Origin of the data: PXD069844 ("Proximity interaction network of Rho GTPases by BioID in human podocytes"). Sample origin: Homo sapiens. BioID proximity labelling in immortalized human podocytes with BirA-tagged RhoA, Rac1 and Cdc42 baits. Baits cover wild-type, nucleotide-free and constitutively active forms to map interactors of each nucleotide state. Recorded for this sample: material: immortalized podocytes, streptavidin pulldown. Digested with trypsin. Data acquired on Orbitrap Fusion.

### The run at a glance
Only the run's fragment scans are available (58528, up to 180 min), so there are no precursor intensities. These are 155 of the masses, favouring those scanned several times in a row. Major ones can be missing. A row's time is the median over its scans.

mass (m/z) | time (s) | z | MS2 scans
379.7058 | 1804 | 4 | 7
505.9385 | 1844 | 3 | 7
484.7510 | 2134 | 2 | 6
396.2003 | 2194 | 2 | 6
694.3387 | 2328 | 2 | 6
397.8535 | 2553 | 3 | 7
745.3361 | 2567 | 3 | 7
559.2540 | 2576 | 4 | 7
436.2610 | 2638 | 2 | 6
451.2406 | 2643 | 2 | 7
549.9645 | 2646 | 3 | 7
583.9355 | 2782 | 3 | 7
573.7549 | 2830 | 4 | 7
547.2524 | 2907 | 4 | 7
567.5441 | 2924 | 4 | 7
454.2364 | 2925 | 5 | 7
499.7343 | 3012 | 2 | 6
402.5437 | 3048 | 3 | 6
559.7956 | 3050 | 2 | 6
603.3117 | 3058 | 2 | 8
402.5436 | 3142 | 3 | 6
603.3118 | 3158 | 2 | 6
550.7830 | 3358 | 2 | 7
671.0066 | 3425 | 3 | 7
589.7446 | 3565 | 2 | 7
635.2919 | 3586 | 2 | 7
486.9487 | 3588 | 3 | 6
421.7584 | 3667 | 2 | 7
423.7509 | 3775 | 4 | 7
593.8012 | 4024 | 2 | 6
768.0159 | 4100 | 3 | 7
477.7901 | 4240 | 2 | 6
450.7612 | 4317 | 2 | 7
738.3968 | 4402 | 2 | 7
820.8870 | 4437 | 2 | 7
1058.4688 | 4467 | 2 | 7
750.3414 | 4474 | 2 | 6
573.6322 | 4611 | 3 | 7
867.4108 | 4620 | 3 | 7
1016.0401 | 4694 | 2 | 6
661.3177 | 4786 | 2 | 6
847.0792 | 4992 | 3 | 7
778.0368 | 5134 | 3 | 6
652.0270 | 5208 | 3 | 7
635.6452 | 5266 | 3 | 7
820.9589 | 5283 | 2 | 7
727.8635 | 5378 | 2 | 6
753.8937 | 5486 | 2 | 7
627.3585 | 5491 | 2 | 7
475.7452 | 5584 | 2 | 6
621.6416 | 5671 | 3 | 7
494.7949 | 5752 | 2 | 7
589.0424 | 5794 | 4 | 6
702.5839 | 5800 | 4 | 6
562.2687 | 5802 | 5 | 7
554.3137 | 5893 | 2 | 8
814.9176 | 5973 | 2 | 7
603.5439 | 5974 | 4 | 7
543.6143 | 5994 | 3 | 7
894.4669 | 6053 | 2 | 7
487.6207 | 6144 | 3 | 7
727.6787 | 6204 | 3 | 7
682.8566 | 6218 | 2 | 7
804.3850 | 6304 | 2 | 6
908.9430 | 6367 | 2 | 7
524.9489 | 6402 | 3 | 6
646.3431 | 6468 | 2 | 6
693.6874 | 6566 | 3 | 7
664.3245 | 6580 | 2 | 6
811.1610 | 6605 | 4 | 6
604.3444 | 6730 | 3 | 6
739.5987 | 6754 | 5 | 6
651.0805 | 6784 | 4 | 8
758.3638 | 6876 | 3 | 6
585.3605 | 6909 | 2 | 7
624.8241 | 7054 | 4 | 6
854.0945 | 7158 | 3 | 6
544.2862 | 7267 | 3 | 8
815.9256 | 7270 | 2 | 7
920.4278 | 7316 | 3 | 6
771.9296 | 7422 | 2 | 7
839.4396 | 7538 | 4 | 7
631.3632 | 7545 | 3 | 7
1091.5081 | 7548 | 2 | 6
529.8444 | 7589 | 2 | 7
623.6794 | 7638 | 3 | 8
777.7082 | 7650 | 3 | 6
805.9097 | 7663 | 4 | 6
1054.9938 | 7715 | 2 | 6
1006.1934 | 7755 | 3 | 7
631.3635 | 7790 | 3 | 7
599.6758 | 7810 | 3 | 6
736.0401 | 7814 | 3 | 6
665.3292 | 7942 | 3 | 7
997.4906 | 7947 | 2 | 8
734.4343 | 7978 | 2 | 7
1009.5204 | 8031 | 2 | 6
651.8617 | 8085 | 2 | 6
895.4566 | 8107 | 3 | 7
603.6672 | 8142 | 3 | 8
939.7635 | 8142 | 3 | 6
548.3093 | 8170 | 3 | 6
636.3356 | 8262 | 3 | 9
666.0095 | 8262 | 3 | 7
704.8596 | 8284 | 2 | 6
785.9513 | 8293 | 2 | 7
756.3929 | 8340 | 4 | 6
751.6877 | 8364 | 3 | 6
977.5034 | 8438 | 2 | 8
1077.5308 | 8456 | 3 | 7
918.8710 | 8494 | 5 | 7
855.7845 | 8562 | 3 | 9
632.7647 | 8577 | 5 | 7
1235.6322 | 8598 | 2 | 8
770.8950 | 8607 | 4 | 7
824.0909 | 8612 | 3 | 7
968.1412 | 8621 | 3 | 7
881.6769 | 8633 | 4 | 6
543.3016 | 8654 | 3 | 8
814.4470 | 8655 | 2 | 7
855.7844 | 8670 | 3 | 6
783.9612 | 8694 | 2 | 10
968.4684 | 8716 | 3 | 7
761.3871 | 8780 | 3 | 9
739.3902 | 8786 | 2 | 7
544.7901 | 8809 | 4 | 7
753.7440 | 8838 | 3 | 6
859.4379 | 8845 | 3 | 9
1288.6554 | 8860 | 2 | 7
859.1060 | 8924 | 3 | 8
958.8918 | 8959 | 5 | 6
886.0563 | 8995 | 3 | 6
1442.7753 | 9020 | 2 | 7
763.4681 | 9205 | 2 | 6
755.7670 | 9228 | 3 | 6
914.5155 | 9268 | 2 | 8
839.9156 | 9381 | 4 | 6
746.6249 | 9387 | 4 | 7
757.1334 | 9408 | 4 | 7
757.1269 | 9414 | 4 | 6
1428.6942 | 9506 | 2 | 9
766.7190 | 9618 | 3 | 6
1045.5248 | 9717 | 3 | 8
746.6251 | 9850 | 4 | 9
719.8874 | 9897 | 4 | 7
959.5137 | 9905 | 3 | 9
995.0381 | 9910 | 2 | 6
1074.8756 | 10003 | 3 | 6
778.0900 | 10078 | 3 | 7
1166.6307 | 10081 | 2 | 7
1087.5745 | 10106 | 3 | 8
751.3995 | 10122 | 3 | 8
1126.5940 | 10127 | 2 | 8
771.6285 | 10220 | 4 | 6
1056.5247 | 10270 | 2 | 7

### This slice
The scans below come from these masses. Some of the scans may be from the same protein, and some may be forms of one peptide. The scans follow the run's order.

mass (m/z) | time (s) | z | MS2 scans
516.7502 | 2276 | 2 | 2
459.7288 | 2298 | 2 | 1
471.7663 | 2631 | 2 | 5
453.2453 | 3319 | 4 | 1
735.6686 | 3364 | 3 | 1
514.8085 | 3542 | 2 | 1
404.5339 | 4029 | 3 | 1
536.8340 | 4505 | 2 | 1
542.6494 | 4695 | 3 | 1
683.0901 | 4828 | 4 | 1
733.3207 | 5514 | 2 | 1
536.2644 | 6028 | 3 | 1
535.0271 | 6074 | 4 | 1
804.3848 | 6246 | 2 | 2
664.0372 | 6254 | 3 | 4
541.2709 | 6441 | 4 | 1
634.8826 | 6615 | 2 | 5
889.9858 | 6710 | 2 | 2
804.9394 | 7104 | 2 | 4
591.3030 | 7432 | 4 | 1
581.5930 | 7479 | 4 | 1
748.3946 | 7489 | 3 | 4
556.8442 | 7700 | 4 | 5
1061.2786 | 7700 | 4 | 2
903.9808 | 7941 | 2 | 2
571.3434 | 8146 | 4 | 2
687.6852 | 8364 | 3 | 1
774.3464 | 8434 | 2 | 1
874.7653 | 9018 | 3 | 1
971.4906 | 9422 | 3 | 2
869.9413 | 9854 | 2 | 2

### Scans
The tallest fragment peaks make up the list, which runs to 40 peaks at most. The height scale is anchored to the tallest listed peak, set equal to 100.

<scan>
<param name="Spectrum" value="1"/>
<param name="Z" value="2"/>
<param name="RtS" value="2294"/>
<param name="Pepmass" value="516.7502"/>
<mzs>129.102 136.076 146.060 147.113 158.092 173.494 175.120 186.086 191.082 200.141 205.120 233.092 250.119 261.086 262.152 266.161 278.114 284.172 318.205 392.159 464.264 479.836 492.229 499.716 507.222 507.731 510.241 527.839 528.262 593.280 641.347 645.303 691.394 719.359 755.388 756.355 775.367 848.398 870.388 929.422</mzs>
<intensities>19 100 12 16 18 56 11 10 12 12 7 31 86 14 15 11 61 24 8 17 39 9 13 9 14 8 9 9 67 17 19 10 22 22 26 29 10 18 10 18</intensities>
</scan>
Hits: {"NYNLPM[+15.9949]HK": "firm"}
Protein: Large ribosomal subunit protein uL4 (RPL4, P36578)
Peaks accounted for: [(147.113, "y1+"), (284.172, "y2+"), (528.262, "y4+"), (641.347, "y5+"), (755.388, "y6+"), (278.114, "b2+"), (392.159, "b3+"), (129.102, "y1-H2O+"), (266.161, "y2-H2O+"), (464.264, "y4-CH4SO+"), (691.394, "y6-CH4SO+"), (261.086, "b2-NH3+"), (250.119, "a2+"), (136.076, "imm. Y")]

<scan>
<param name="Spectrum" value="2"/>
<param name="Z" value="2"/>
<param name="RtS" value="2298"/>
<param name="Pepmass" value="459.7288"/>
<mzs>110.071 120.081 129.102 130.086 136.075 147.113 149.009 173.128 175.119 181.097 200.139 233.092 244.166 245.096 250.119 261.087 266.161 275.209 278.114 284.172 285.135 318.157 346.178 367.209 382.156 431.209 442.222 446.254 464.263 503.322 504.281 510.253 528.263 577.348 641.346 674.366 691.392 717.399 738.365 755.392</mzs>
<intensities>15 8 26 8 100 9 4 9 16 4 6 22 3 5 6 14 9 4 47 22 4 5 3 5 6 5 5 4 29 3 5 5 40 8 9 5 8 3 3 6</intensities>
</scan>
Against scan 1, this peptide measures about 114.04 Da lighter. Recurring here: scan 1's y1+, y2+, y4+, y5+ and y6+. Moved by the same mass: that scan's b3+ to 278.114 (b2+ here).
Hits: {"YNLPM[+15.9949]HK": "firm"}
Protein: Large ribosomal subunit protein uL4 (RPL4, P36578)
Peaks accounted for: [(147.113, "y1+"), (284.172, "y2+"), (431.209, "y3+"), (528.263, "y4+"), (641.346, "y5+"), (755.392, "y6+"), (278.114, "b2+"), (129.102, "y1-H2O+"), (130.086, "y1-NH3+"), (266.161, "y2-H2O+"), (367.209, "y3-CH4SO+"), (464.263, "y4-CH4SO+"), (510.253, "y4-H2O+"), (577.348, "y5-CH4SO+"), (691.392, "y6-CH4SO+"), (738.365, "y6-NH3+"), (261.087, "b2-NH3+"), (250.119, "a2+"), (245.096, "internal PM[+15.9949]"), (382.156, "internal PM[+15.9949]H"), (110.071, "imm. H"), (136.075, "imm. Y")]

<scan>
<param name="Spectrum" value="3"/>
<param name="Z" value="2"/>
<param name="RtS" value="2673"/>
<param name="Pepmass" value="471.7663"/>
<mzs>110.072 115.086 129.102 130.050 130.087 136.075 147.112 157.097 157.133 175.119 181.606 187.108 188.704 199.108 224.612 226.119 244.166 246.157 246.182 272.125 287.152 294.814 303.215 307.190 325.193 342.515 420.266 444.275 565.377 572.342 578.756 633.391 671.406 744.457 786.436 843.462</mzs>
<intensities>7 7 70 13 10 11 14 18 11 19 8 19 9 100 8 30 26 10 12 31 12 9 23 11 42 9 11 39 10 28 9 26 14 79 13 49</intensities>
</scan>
Hits: {"VGDVTPQVK": "firm"}
Protein: Treacle protein (TCOF1, Q13428)
Peaks accounted for: [(147.112, "y1+"), (246.182, "y2+"), (572.342, "y5+"), (671.406, "y6+"), (786.436, "y7+"), (843.462, "y8+"), (157.097, "b2+"), (272.125, "b3+"), (130.087, "y1-NH3+"), (129.102, "a2+")]

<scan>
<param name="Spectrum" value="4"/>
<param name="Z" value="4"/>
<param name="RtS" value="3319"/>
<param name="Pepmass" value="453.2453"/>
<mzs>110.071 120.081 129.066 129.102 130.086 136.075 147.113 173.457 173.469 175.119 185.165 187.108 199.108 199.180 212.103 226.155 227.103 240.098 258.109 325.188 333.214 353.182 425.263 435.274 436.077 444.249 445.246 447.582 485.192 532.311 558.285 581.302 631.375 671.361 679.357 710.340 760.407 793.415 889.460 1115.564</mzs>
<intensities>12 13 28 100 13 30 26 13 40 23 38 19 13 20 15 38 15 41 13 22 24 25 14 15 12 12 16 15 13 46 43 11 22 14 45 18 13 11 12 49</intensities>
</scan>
Hits: {"EQIVPKPEEEVAQK[+58.0055]K": "fair"}
Protein: Large ribosomal subunit protein uL22 (RPL17, P18621), if the peptide is right
Peaks accounted for: [(147.113, "y1+"), (333.214, "y2+"), (532.311, "y4+"), (631.375, "y5+"), (760.407, "y6+"), (889.460, "y7+"), (1115.564, "y9+"), (558.285, "y9++"), (447.582, "y11+++"), (258.109, "b2+"), (129.102, "y1-H2O+"), (130.086, "y1-NH3+"), (444.249, "y3-NH3+"), (240.098, "b2-H2O+"), (353.182, "b3-H2O+"), (581.302, "b10-H2O++"), (485.192, "internal PEEE"), (710.340, "internal PKPEEE")]

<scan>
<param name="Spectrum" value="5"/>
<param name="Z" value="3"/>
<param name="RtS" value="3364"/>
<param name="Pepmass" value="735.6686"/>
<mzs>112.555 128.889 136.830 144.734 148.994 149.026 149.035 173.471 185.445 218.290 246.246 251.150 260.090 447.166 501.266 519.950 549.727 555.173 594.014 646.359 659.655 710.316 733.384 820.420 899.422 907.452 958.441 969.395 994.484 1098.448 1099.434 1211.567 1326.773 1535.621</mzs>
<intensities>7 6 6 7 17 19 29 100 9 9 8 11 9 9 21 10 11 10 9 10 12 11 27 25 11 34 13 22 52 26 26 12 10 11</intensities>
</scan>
Hits: {"IHQDSESGDELSSSSTEQIR": "good"}
Protein: Rho GTPase-activating protein 12 (ARHGAP12, Q8IWW6)
Peaks accounted for: [(646.359, "y5+"), (733.384, "y6+"), (820.420, "y7+"), (907.452, "y8+"), (994.484, "y9+"), (251.150, "b2+"), (710.316, "b6+"), (969.395, "b9+"), (1098.448, "b10+"), (549.727, "b10++"), (260.090, "internal SGD")]

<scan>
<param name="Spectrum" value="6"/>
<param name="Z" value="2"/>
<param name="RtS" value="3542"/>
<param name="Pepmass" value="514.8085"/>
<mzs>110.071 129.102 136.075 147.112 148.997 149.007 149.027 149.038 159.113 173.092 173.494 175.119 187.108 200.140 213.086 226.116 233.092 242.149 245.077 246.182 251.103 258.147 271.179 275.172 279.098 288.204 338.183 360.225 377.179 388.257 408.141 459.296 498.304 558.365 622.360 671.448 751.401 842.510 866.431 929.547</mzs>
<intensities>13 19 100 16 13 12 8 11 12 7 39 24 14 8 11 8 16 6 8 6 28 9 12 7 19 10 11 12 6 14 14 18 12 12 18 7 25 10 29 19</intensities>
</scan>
Hits: {"VSGNLAVIQK": "firm"}
Protein: Rho GTPase-activating protein 12 (ARHGAP12, Q8IWW6)
Peaks accounted for: [(147.112, "y1+"), (275.172, "y2+"), (388.257, "y3+"), (558.365, "y5+"), (671.448, "y6+"), (842.510, "y8+"), (929.547, "y9+"), (187.108, "b2+"), (129.102, "y1-H2O+"), (258.147, "y2-NH3+"), (226.116, "b3-H2O+"), (159.113, "a2+")]
Probably co-isolated: YDEYVNVK, charge 2, m/z 515.25; its peaks: y2+ 246.182, b2+ 279.098, y3+ 360.225, b3+ 408.141, y4+ 459.296, y5+ 622.360, y6+ 751.401, y7+ 866.431

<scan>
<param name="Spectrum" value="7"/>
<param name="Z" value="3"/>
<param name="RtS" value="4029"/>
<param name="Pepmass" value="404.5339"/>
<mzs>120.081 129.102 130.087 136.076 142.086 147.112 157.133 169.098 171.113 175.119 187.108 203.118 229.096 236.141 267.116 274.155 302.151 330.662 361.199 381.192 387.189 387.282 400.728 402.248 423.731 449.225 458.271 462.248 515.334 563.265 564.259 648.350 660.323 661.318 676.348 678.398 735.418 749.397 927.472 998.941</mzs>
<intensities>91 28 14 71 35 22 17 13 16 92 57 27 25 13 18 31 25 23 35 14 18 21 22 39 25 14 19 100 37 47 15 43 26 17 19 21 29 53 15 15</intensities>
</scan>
Hits: {"M[+15.9949]FAPTK[+58.0055]TWR": "fair"}
Protein: Large ribosomal subunit protein uL4 (RPL4, P36578), if the peptide is right
Peaks accounted for: [(175.119, "y1+"), (361.199, "y2+"), (462.248, "y3+"), (648.350, "y4+"), (749.397, "y5+"), (423.731, "y6++"), (564.259, "b5+"), (302.151, "b3-CH4SO+"), (267.116, "a2+"), (120.081, "imm. F")]

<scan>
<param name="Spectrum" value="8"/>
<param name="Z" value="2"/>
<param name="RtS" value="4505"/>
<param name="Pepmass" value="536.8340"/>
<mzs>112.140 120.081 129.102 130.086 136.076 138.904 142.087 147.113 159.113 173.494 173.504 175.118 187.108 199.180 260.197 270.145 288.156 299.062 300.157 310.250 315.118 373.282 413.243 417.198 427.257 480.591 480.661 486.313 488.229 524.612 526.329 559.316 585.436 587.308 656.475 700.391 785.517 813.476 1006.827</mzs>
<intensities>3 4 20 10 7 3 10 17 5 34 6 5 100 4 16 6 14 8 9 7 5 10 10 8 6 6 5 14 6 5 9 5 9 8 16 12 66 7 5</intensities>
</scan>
Hits: {"TK[+58.0055]EAVLLLK": "fair"}
Protein: Large ribosomal subunit protein uL4 (RPL4, P36578), if the peptide is right
Peaks accounted for: [(147.113, "y1+"), (260.197, "y2+"), (373.282, "y3+"), (585.436, "y5+"), (656.475, "y6+"), (785.517, "y7+"), (486.313, "y8++"), (288.156, "b2+"), (417.198, "b3+"), (587.308, "b5+"), (700.391, "b6+"), (813.476, "b7+"), (129.102, "y1-H2O+"), (130.086, "y1-NH3+"), (270.145, "b2-H2O+"), (300.157, "internal EAV"), (413.243, "internal EAVL")]

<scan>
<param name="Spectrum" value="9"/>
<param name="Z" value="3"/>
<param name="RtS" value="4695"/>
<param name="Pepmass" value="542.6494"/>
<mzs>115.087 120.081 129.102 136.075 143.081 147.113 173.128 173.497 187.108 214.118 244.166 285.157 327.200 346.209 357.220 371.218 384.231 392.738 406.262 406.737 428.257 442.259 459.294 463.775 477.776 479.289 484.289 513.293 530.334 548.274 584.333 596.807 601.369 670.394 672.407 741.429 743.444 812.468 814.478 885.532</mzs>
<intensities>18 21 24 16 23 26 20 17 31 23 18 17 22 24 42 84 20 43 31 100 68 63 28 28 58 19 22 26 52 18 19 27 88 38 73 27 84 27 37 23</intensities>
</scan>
Hits: {"LRVDK[+58.0055]AAAAAAALQAK": "fair"}
Protein: Large ribosomal subunit protein uL4 (RPL4, P36578), if the peptide is right
Peaks accounted for: [(147.113, "y1+"), (346.209, "y3+"), (459.294, "y4+"), (530.334, "y5+"), (601.369, "y6+"), (672.407, "y7+"), (743.444, "y8+"), (814.478, "y9+"), (885.532, "y10+"), (484.289, "b4+"), (670.394, "b5+"), (741.429, "b6+"), (371.218, "b6++"), (812.468, "b7+"), (406.737, "b7++"), (442.259, "b8++"), (477.776, "b9++"), (513.293, "b10++"), (584.333, "b12++"), (129.102, "y1-H2O+"), (115.087, "internal AA-CO"), (143.081, "internal AA"), (214.118, "internal AAA"), (285.157, "internal AAAA")]

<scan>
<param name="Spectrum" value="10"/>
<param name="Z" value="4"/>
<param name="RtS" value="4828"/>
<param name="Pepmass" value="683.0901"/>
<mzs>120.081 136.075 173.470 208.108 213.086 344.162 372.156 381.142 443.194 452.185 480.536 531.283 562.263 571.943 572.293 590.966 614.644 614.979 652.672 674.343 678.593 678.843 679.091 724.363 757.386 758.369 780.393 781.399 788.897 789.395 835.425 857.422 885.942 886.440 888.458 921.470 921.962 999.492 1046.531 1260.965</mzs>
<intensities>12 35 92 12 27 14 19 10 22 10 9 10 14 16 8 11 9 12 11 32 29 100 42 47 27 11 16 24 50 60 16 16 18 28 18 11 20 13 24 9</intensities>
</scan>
Hits: {"QPYAVSELAGHQTSAESWGTGRAVAR": "good"}
Protein: Large ribosomal subunit protein uL4 (RPL4, P36578)
Peaks accounted for: [(674.343, "y13++"), (788.897, "y15++"), (857.422, "y16++"), (571.943, "y16+++"), (885.942, "y17++"), (590.966, "y17+++"), (921.470, "y18++"), (614.644, "y18+++"), (724.363, "y21+++"), (757.386, "y22+++"), (835.425, "y24+++"), (888.458, "b8+"), (780.393, "y15-NH3++"), (208.108, "b2-H2O+"), (372.156, "b3-NH3+"), (443.194, "b4-NH3+"), (999.492, "b10-NH3+"), (678.593, "prec-H2O++++"), (678.843, "prec-NH3++++"), (136.075, "imm. Y"), (614.979, "y18+++ iso1"), (679.091, "prec-NH3++++ iso1"), (789.395, "y15++ iso1"), (886.440, "y17++ iso1")]

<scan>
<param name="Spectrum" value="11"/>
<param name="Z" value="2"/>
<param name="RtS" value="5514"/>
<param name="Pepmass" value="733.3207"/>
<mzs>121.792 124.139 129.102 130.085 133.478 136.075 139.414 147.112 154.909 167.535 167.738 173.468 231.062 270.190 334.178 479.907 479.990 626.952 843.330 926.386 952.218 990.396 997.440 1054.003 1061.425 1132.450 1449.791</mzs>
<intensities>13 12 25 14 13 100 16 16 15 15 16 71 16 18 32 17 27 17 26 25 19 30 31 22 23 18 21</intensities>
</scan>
Hits: {"GLYAAFDC[+58.0055]TATM[+15.9949]K": "good"}
Protein: Pyruvate carboxylase, mitochondrial (PC, P11498)
Peaks accounted for: [(147.112, "y1+"), (843.330, "y7+"), (990.396, "y8+"), (1061.425, "y9+"), (1132.450, "y10+"), (334.178, "b3+"), (129.102, "y1-H2O+"), (130.085, "y1-NH3+"), (136.075, "imm. Y")]

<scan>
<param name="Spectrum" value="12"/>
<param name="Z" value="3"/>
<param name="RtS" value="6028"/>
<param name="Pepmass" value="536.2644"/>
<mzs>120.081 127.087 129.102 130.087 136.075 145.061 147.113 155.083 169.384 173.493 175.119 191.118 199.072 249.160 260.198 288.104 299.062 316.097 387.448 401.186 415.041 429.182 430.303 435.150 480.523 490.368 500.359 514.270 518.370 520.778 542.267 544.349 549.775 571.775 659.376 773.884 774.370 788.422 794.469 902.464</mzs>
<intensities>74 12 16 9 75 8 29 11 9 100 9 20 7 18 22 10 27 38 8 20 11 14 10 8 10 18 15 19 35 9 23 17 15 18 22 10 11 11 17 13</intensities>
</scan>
Hits: {"GPC[+58.0055]IIYNEDNGIIK": "firm"}
Protein: Large ribosomal subunit protein uL4 (RPL4, P36578)
Peaks accounted for: [(147.113, "y1+"), (260.198, "y2+"), (430.303, "y4+"), (544.349, "y5+"), (659.376, "y6+"), (788.422, "y7+"), (902.464, "y8+"), (155.083, "b2+"), (316.097, "b3+"), (429.182, "b4+"), (542.267, "b5+"), (129.102, "y1-H2O+"), (130.087, "y1-NH3+"), (127.087, "a2+"), (288.104, "a3+"), (401.186, "a4+"), (514.270, "a5+"), (136.075, "imm. Y")]

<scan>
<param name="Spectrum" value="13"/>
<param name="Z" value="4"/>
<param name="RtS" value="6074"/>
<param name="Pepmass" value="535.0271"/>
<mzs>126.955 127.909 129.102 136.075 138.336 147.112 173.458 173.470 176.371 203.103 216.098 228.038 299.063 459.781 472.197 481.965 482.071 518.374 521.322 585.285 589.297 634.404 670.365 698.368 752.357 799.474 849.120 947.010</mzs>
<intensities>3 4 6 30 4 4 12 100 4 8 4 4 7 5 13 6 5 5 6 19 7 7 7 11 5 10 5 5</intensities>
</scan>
Hits: {"RGPC[+58.0055]IIYNEDNGIIKAFR": "good"}
Protein: Large ribosomal subunit protein uL4 (RPL4, P36578)
Peaks accounted for: [(521.322, "y4+"), (634.404, "y5+"), (459.781, "y8++"), (472.197, "b4+"), (585.285, "b5+"), (698.368, "b6+"), (752.357, "b13++"), (136.075, "imm. Y")]

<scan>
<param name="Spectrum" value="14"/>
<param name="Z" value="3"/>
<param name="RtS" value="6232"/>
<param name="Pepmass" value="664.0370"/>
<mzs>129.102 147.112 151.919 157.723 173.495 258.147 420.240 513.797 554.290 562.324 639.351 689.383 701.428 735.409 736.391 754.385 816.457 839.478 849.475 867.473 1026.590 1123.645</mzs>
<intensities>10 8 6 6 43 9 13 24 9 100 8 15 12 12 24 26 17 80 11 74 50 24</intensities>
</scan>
Hits: {"VEGRPGASLPPLDLQALEK": "good"}
Protein: Pyruvate carboxylase, mitochondrial (PC, P11498)
Peaks accounted for: [(147.112, "y1+"), (701.428, "y6+"), (816.457, "y7+"), (1026.590, "y9+"), (513.797, "y9++"), (1123.645, "y10+"), (562.324, "y10++"), (754.385, "b8+"), (867.473, "b9+"), (129.102, "y1-H2O+"), (689.383, "y13-NH3++"), (849.475, "b17-NH3++"), (258.147, "a3+"), (839.478, "a9+")]

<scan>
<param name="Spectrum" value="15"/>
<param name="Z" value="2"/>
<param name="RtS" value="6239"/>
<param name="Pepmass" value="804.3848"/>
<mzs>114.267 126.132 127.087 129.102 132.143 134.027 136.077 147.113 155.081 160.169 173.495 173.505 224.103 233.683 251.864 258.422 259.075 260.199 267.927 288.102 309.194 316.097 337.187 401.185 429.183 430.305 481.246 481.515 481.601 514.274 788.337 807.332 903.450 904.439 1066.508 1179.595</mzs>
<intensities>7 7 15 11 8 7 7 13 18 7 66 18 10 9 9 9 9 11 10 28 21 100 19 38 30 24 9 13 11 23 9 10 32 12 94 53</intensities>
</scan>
Against scan 12, the neutral mass is about 0.98 Da heavier. Recurring here: that scan's b2+, b3+, b4+, y1+, y2+ and y4+. Moved by the same mass: scan 12's y8+ to 903.450.
Hits: {"GPC[+58.0055]IIYNEDN[+0.9840]GIIK": "good", "GPC[+58.0055]IIYN[+0.9840]EDNGIIK": "speculative"}
The doubt is over which residue is modified.
Protein: Large ribosomal subunit protein uL4 (RPL4, P36578)
Peaks accounted for, assuming the first: [(147.113, "y1+"), (260.199, "y2+"), (430.305, "y4+"), (903.450, "y8+"), (1066.508, "y9+"), (1179.595, "y10+"), (155.081, "b2+"), (316.097, "b3+"), (429.183, "b4+"), (129.102, "y1-H2O+"), (127.087, "a2+"), (288.102, "a3+"), (401.185, "a4+"), (259.075, "internal PC[+58.0055]"), (136.077, "imm. Y")]

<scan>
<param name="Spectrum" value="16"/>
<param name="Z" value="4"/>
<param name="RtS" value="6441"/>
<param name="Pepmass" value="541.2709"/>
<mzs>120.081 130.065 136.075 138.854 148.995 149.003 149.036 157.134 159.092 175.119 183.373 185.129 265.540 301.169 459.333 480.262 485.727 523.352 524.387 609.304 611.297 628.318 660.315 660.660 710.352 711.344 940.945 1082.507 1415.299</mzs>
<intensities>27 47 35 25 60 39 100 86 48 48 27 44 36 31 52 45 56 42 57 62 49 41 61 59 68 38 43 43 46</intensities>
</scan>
Hits: {"LAPGGHVGRFC[+58.0055]IWTESAFR": "good"}
Protein: Large ribosomal subunit protein uL4 (RPL4, P36578)
Peaks accounted for: [(175.119, "y1+"), (480.262, "y4+"), (609.304, "y5+"), (710.352, "y6+"), (940.945, "y16++"), (185.129, "b2+"), (157.134, "a2+"), (120.081, "imm. F"), (159.092, "imm. W")]

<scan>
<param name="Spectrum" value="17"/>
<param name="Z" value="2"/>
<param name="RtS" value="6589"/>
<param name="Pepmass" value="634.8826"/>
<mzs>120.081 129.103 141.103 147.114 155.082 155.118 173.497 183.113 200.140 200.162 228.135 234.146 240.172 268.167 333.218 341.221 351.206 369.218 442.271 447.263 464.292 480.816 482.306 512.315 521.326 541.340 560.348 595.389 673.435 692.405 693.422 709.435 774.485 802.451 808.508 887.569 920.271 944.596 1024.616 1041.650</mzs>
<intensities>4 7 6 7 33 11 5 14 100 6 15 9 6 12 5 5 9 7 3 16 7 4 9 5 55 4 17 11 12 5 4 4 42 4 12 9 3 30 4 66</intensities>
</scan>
Hits: {"NIPGITLLNVSK": "firm"}
Protein: Large ribosomal subunit protein uL4 (RPL4, P36578)
Peaks accounted for: [(147.114, "y1+"), (234.146, "y2+"), (333.218, "y3+"), (447.263, "y4+"), (560.348, "y5+"), (673.435, "y6+"), (774.485, "y7+"), (887.569, "y8+"), (944.596, "y9+"), (1041.650, "y10+"), (521.326, "y10++"), (228.135, "b2+"), (709.435, "b7+"), (129.103, "y1-H2O+"), (1024.616, "y10-NH3+"), (692.405, "b7-NH3+"), (200.140, "a2+"), (155.082, "internal PG"), (268.167, "internal IPG"), (341.221, "internal LLN"), (369.218, "internal PGIT"), (442.271, "internal TLLN"), (482.306, "internal PGITL"), (595.389, "internal PGITLL")]

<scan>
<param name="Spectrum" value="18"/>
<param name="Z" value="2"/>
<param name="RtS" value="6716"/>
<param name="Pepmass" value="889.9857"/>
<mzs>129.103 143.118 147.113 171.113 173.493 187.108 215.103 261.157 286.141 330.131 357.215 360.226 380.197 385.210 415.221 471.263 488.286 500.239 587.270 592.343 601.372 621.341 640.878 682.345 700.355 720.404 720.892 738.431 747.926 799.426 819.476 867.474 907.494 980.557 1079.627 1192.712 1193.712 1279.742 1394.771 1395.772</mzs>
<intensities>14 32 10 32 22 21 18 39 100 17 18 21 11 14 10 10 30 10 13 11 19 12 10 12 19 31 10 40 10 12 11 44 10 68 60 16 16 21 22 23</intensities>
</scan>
Hits: {"GLDVDSLVIEHIQVNK": "firm"}
Protein: Large ribosomal subunit protein uL22 (RPL17, P18621)
Peaks accounted for: [(147.113, "y1+"), (261.157, "y2+"), (360.226, "y3+"), (488.286, "y4+"), (601.372, "y5+"), (738.431, "y6+"), (867.474, "y7+"), (980.557, "y8+"), (1079.627, "y9+"), (1192.712, "y10+"), (1279.742, "y11+"), (1394.771, "y12+"), (171.113, "b2+"), (286.141, "b3+"), (385.210, "b4+"), (500.239, "b5+"), (587.270, "b6+"), (700.355, "b7+"), (799.426, "b8+"), (129.103, "y1-H2O+"), (471.263, "y4-NH3+"), (682.345, "b7-H2O+"), (143.118, "a2+"), (357.215, "a4+"), (187.108, "internal DV-CO"), (215.103, "internal DV"), (330.131, "internal DVD"), (380.197, "internal IEH"), (415.221, "internal VDSL"), (1193.712, "y10+ iso1"), (1395.772, "y12+ iso1")]

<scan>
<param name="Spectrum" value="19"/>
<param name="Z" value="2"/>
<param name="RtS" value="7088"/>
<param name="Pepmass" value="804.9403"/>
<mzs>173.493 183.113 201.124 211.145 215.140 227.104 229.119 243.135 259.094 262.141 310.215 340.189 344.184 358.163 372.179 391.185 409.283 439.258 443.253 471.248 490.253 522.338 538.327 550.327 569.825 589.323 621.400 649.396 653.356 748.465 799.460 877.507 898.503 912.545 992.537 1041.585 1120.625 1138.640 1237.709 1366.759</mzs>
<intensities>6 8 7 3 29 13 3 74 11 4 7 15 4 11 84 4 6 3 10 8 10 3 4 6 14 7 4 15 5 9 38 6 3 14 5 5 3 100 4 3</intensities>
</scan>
Hits: {"IEEVPELPLVVEDK": "firm"}
Protein: Large ribosomal subunit protein uL4 (RPL4, P36578)
Peaks accounted for: [(262.141, "y2+"), (391.185, "y3+"), (490.253, "y4+"), (589.323, "y5+"), (799.460, "y7+"), (912.545, "y8+"), (1041.585, "y9+"), (1138.640, "y10+"), (569.825, "y10++"), (1237.709, "y11+"), (1366.759, "y12+"), (243.135, "b2+"), (372.179, "b3+"), (471.248, "b4+"), (1120.625, "y10-H2O+"), (215.140, "a2+"), (344.184, "a3+"), (443.253, "a4+"), (201.124, "internal EV-CO"), (211.145, "internal LP"), (227.104, "internal PE"), (229.119, "internal EV"), (259.094, "internal EE"), (310.215, "internal PLV"), (340.189, "internal PEL"), (358.163, "internal EEV"), (409.283, "internal PLVV"), (439.258, "internal VPEL"), (538.327, "internal PLVVE"), (550.327, "internal PELPL"), (649.396, "internal PELPLV"), (653.356, "internal PLVVED")]

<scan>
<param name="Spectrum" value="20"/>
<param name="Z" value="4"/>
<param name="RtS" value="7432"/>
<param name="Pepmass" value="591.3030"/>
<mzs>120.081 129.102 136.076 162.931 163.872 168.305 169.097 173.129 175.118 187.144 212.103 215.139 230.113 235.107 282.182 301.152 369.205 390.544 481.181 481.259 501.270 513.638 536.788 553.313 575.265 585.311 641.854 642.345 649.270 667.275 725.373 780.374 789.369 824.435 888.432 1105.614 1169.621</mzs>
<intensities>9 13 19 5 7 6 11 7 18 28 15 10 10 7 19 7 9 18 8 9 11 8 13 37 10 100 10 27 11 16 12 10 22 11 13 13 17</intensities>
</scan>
Hits: {"YAIC[+58.0055]SALAASALPALVM[+15.9949]SK[+58.0055]GHR": "fair"}
Protein: Large ribosomal subunit protein uL4 (RPL4, P36578), if the peptide is right
Peaks accounted for: [(175.118, "y1+"), (369.205, "y3+"), (642.345, "y5+"), (789.369, "y6+"), (888.432, "y7+"), (501.270, "y8++"), (536.788, "y9++"), (1169.621, "y10+"), (585.311, "y10++"), (390.544, "y10+++"), (641.854, "y11++"), (235.107, "b2+"), (667.275, "b6+"), (780.374, "b7+"), (725.373, "y6-CH4SO+"), (1105.614, "y10-CH4SO+"), (553.313, "y10-CH4SO++"), (649.270, "b6-H2O+"), (169.097, "internal PA"), (212.103, "internal AAS-H2O"), (230.113, "internal AAS"), (282.182, "internal ALP"), (301.152, "internal AASA"), (136.076, "imm. Y")]

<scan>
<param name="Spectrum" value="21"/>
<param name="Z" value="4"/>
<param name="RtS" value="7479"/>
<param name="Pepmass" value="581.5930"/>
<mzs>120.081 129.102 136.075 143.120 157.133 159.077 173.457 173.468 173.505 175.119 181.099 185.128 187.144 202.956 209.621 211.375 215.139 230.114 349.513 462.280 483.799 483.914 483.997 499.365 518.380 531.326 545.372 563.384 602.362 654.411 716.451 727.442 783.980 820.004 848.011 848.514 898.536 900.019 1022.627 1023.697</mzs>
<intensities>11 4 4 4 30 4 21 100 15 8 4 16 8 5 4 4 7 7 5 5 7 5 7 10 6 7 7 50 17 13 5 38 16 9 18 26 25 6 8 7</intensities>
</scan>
Hits: {"ALETLTGALFQRPPLIAAVK[+58.0055]R": "tentative"}
Protein: H/ACA ribonucleoprotein complex subunit DKC1 (DKC1, O60832), if the peptide is right
Peaks accounted for: [(175.119, "y1+"), (531.326, "y4+"), (602.362, "y5+"), (1022.627, "y9+"), (727.442, "y12++"), (783.980, "y13++"), (848.011, "y15++"), (898.536, "y16++"), (185.128, "b2+"), (157.133, "a2+"), (230.114, "internal TGA"), (120.081, "imm. F"), (848.514, "y15++ iso1")]

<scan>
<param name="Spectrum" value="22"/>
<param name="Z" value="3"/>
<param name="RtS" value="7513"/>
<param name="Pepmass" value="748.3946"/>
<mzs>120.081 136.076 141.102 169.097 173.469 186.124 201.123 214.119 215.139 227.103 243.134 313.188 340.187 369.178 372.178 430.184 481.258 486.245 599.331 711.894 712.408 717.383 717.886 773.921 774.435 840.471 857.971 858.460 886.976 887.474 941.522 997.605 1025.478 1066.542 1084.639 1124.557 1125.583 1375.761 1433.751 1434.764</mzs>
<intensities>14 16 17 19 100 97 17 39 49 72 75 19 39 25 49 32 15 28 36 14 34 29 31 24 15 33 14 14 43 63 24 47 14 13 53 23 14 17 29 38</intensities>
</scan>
Hits: {"IEEVPELPLVVEDK[+58.0055]VEGYK": "speculative", "IEEVPELPLVVEDKVEGYK[+58.0055]": "speculative"}
The doubt is over which residue is modified.
Protein: Large ribosomal subunit protein uL4 (RPL4, P36578), if the peptide is right
Peaks accounted for, assuming the first: [(1025.478, "y8+"), (1124.557, "y9+"), (1433.751, "y12+"), (717.383, "y12++"), (773.921, "y13++"), (886.976, "y15++"), (243.134, "b2+"), (372.178, "b3+"), (215.139, "a2+"), (340.187, "internal PEL"), (136.076, "imm. Y"), (717.886, "y12++ iso1"), (887.474, "y15++ iso1"), (1434.764, "y12+ iso1")]

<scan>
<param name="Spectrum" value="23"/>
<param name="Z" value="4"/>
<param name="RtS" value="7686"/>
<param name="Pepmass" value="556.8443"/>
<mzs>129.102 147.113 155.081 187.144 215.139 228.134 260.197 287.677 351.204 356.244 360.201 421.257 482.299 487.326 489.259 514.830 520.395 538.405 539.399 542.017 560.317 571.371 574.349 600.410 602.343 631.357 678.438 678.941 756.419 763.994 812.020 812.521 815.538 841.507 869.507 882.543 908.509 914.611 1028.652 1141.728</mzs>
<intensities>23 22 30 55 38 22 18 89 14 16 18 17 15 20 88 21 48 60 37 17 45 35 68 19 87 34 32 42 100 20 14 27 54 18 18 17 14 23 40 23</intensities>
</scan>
Hits: {"AFRNIPGITLLNVSKLNILK": "firm"}
Protein: Large ribosomal subunit protein uL4 (RPL4, P36578)
Peaks accounted for: [(147.113, "y1+"), (260.197, "y2+"), (187.144, "y3++"), (487.326, "y4+"), (600.410, "y5+"), (815.538, "y7+"), (914.611, "y8+"), (1028.652, "y9+"), (514.830, "y9++"), (1141.728, "y10+"), (571.371, "y10++"), (678.438, "y12++"), (812.020, "y15++"), (489.259, "b4+"), (602.343, "b5+"), (756.419, "b7+"), (869.507, "b8+"), (129.102, "y1-H2O+"), (356.244, "y6-NH3++"), (574.349, "a5+"), (841.507, "a8+"), (155.081, "internal PG"), (215.139, "internal IT"), (228.134, "internal NI"), (482.299, "internal PGITL"), (678.941, "y12++ iso1"), (812.521, "y15++ iso1")]

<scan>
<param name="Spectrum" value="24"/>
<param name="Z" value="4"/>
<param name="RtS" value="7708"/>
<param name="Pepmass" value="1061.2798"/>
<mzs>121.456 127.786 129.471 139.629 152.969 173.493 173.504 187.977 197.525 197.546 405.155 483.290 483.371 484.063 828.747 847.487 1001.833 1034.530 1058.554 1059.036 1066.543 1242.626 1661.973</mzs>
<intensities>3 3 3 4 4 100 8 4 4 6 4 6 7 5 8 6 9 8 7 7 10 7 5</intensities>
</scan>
Hits: no reliable match

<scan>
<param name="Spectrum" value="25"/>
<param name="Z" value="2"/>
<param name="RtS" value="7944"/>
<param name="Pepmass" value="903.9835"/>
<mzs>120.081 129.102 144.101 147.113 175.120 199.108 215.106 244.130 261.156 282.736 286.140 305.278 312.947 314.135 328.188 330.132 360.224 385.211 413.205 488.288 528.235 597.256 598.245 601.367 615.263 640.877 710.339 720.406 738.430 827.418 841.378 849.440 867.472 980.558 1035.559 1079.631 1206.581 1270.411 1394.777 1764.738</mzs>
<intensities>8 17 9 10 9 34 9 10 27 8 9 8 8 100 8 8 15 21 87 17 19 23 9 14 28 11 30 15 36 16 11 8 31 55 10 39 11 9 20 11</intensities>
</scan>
Compared with scan 18, this peptide measures about 28.00 Da heavier. Shared peaks include that scan's y3+, y4+, y5+, y6+, y7+, y8+, y9+ and y12+. Shifted by that mass: scan 18's b2+ to 199.108, b3+ to 314.135, b4+ to 413.205, b5+ to 528.235, b6+ to 615.263.
Hits: {"[+27.9949]-GLDVDSLVIEHIQVNK": "good"}
Protein: Large ribosomal subunit protein uL22 (RPL17, P18621)
Peaks accounted for: [(147.113, "y1+"), (261.156, "y2+"), (360.224, "y3+"), (488.288, "y4+"), (601.367, "y5+"), (738.430, "y6+"), (867.472, "y7+"), (980.558, "y8+"), (1079.631, "y9+"), (1394.777, "y12+"), (199.108, "b2+"), (314.135, "b3+"), (413.205, "b4+"), (528.235, "b5+"), (615.263, "b6+"), (827.418, "b8+"), (129.102, "y1-H2O+"), (244.130, "y2-NH3+"), (597.256, "b6-H2O+"), (710.339, "b7-H2O+"), (286.140, "a3+"), (385.211, "a4+"), (328.188, "internal LDV"), (330.132, "internal DVD")]

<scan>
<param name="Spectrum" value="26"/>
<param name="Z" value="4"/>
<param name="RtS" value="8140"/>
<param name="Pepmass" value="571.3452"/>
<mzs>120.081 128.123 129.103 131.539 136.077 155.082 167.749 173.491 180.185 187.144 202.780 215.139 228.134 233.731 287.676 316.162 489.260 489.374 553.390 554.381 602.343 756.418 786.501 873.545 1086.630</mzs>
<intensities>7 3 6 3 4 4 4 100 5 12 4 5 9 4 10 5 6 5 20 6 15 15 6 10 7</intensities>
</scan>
Hits: {"AFRNIPGITLLNVSK[+58.0055]LNILK": "speculative"}
Protein: Large ribosomal subunit protein uL4 (RPL4, P36578), if the peptide is right
Peaks accounted for: [(187.144, "y3++"), (786.501, "y6+"), (873.545, "y7+"), (489.260, "b4+"), (602.343, "b5+"), (756.418, "b7+"), (129.103, "y1-H2O+"), (120.081, "imm. F")]

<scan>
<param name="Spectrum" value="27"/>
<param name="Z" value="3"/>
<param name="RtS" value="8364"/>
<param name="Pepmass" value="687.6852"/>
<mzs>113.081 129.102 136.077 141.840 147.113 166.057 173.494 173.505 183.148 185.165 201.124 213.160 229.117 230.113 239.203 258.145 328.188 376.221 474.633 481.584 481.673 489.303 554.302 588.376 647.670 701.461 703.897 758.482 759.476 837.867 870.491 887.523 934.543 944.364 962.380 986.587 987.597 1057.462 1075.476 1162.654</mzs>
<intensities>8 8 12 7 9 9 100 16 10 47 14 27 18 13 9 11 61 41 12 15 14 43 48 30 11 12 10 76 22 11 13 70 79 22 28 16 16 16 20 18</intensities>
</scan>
Hits: {"LGGTIDDC[+58.0055]ELVEGLVLTQK": "firm"}
Protein: T-complex protein 1 subunit delta (CCT4, P50991)
Peaks accounted for: [(147.113, "y1+"), (376.221, "y3+"), (489.303, "y4+"), (588.376, "y5+"), (701.461, "y6+"), (758.482, "y7+"), (887.523, "y8+"), (986.587, "y9+"), (962.380, "b9+"), (1075.476, "b10+"), (129.102, "y1-H2O+"), (258.145, "y2-NH3+"), (870.491, "y8-NH3+"), (944.364, "b9-H2O+"), (1057.462, "b10-H2O+"), (987.597, "y9+ iso1")]

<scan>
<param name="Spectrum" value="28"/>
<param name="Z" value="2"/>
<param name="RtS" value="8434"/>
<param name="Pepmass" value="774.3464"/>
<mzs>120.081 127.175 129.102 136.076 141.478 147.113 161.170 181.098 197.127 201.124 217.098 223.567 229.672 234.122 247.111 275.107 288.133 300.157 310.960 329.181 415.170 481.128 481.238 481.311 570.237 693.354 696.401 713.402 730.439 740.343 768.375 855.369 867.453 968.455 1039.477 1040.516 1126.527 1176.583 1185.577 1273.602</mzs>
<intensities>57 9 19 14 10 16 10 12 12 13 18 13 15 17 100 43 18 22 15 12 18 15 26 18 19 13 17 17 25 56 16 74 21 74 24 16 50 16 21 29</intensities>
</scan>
Hits: {"C[+58.0055]IFSAIDAVYC[+58.0055]AR": "firm"}
Protein: THO complex subunit 2 (THOC2, Q8NI27)
Peaks accounted for: [(570.237, "y4+"), (740.343, "y6+"), (855.369, "y7+"), (968.455, "y8+"), (1126.527, "y10+"), (1273.602, "y11+"), (275.107, "b2+"), (247.111, "a2+"), (300.157, "internal AID"), (120.081, "imm. F"), (136.076, "imm. Y")]

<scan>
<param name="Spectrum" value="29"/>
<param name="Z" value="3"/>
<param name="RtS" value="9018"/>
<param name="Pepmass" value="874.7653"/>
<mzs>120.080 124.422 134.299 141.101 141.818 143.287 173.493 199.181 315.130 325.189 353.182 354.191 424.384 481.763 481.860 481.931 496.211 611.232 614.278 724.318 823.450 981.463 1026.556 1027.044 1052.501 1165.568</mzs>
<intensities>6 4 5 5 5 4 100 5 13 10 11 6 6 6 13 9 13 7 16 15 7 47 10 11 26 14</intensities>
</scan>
Hits: {"AQDIEAGDGTTSVVIIAGSLLDSC[+58.0055]TK": "good"}
Protein: T-complex protein 1 subunit delta (CCT4, P50991)
Peaks accounted for: [(496.211, "y4+"), (611.232, "y5+"), (724.318, "y6+"), (981.463, "y9+"), (1052.501, "y10+"), (1165.568, "y11+"), (315.130, "b3+")]

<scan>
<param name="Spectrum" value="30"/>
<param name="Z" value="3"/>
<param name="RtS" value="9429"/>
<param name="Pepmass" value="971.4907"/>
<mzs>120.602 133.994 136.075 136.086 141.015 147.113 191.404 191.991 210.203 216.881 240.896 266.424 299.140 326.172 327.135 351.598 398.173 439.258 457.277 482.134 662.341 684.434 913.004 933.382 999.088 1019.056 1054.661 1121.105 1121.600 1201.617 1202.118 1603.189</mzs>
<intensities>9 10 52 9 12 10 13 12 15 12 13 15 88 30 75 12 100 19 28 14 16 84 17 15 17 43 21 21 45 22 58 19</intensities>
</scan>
Hits: {"YYALC[+58.0055]GFGGVLSC[+58.0055]GLTHTAVVPLDLVK": "good"}
Protein: a variant or close relative of Solute carrier family 25 member 3 (SLC25A3, Q00325)
Peaks accounted for: [(147.113, "y1+"), (684.434, "y6+"), (1054.661, "y10+"), (1019.056, "y20++"), (1121.105, "y22++"), (1201.617, "y23++"), (327.135, "b2+"), (398.173, "b3+"), (933.382, "b8+"), (299.140, "a2+"), (326.172, "internal PLD"), (439.258, "internal PLDL"), (136.075, "imm. Y"), (1121.600, "y22++ iso1"), (1202.118, "y23++ iso1")]

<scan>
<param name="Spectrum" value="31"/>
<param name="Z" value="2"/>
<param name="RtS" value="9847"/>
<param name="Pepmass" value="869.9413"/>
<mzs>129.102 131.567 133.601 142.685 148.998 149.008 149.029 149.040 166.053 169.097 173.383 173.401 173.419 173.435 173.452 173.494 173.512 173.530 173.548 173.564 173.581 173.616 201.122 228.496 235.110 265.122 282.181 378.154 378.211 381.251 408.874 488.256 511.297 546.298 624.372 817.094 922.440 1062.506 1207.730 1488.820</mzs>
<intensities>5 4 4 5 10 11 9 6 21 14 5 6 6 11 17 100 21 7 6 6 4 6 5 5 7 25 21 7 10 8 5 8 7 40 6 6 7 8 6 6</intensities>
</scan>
Hits: {"YAIC[+58.0055]SALAASALPALVM[+15.9949]": "good"}
Protein: Large ribosomal subunit protein uL4 (RPL4, P36578)
Peaks accounted for: [(166.053, "y1+"), (265.122, "y2+"), (378.211, "y3+"), (546.298, "y5+"), (235.110, "b2+"), (922.440, "b9+"), (1062.506, "b11-H2O+"), (282.181, "internal ALP"), (381.251, "internal PALV")]

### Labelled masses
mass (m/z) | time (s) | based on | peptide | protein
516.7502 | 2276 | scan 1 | NYNLPM[+15.9949]HK | RPL4
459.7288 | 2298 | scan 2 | YNLPM[+15.9949]HK | RPL4
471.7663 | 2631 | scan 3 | VGDVTPQVK | TCOF1
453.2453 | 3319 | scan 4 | EQIVPKPEEEVAQK[+58.0055]K (uncertain) | RPL17, if the peptide is right
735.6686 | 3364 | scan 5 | IHQDSESGDELSSSSTEQIR | ARHGAP12
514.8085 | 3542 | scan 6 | VSGNLAVIQK | ARHGAP12
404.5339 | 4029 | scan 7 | M[+15.9949]FAPTK[+58.0055]TWR (uncertain) | RPL4, if the peptide is right
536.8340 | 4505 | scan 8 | TK[+58.0055]EAVLLLK (uncertain) | RPL4, if the peptide is right
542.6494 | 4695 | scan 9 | LRVDK[+58.0055]AAAAAAALQAK (uncertain) | RPL4, if the peptide is right
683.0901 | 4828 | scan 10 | QPYAVSELAGHQTSAESWGTGRAVAR | RPL4
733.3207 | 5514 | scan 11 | GLYAAFDC[+58.0055]TATM[+15.9949]K | PC
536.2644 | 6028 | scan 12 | GPC[+58.0055]IIYNEDNGIIK | RPL4
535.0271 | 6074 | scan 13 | RGPC[+58.0055]IIYNEDNGIIKAFR | RPL4
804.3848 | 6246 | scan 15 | GPC[+58.0055]IIYNEDN[+0.9840]GIIK (site uncertain) | RPL4
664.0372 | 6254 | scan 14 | VEGRPGASLPPLDLQALEK | PC
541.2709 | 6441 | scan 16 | LAPGGHVGRFC[+58.0055]IWTESAFR | RPL4
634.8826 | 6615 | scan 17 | NIPGITLLNVSK | RPL4
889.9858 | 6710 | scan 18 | GLDVDSLVIEHIQVNK | RPL17
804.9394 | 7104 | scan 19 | IEEVPELPLVVEDK | RPL4
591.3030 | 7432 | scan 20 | YAIC[+58.0055]SALAASALPALVM[+15.9949]SK[+58.0055]GHR (uncertain) | RPL4, if the peptide is right
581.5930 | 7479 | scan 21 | ALETLTGALFQRPPLIAAVK[+58.0055]R (only a guess) | DKC1, if the peptide is right
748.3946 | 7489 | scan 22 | IEEVPELPLVVEDK[+58.0055]VEGYK (only a guess) | RPL4, if the peptide is right
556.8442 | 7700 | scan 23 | AFRNIPGITLLNVSKLNILK | RPL4
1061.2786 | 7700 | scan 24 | unassigned | -
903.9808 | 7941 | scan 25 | [+27.9949]-GLDVDSLVIEHIQVNK | RPL17
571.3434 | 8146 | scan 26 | AFRNIPGITLLNVSK[+58.0055]LNILK (only a guess) | RPL4, if the peptide is right
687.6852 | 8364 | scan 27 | LGGTIDDC[+58.0055]ELVEGLVLTQK | CCT4
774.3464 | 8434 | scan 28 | C[+58.0055]IFSAIDAVYC[+58.0055]AR | THOC2
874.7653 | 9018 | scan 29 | AQDIEAGDGTTSVVIIAGSLLDSC[+58.0055]TK | CCT4
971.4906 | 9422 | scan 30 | YYALC[+58.0055]GFGGVLSC[+58.0055]GLTHTAVVPLDLVK | a variant or close relative of SLC25A3
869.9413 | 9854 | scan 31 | YAIC[+58.0055]SALAASALPALVM[+15.9949] | RPL4

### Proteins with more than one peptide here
- Scans 1, 2, 10, 12, 13, 15, 16, 17, 19, 23 and 31: 10 peptides of Large ribosomal subunit protein uL4 (RPL4, P36578). These scans cover residues 50-75, 122-138, 144-157, 205-258 and 276-283 of its 427 residues. Scans 7, 8, 9, 20, 22 and 26 may belong here too.
- Scans 5 and 6: 2 peptides of Rho GTPase-activating protein 12 (ARHGAP12, Q8IWW6). These scans cover residues 209-228 and 693-702 of its 846 residues.
- Scans 11 and 14: 2 peptides of Pyruvate carboxylase, mitochondrial (PC, P11498). These scans cover residues 843-855 and 974-992 of its 1178 residues.
- Scans 27 and 29: 2 peptides of T-complex protein 1 subunit delta (CCT4, P50991). These scans cover residues 97-122 and 214-232 of its 539 residues.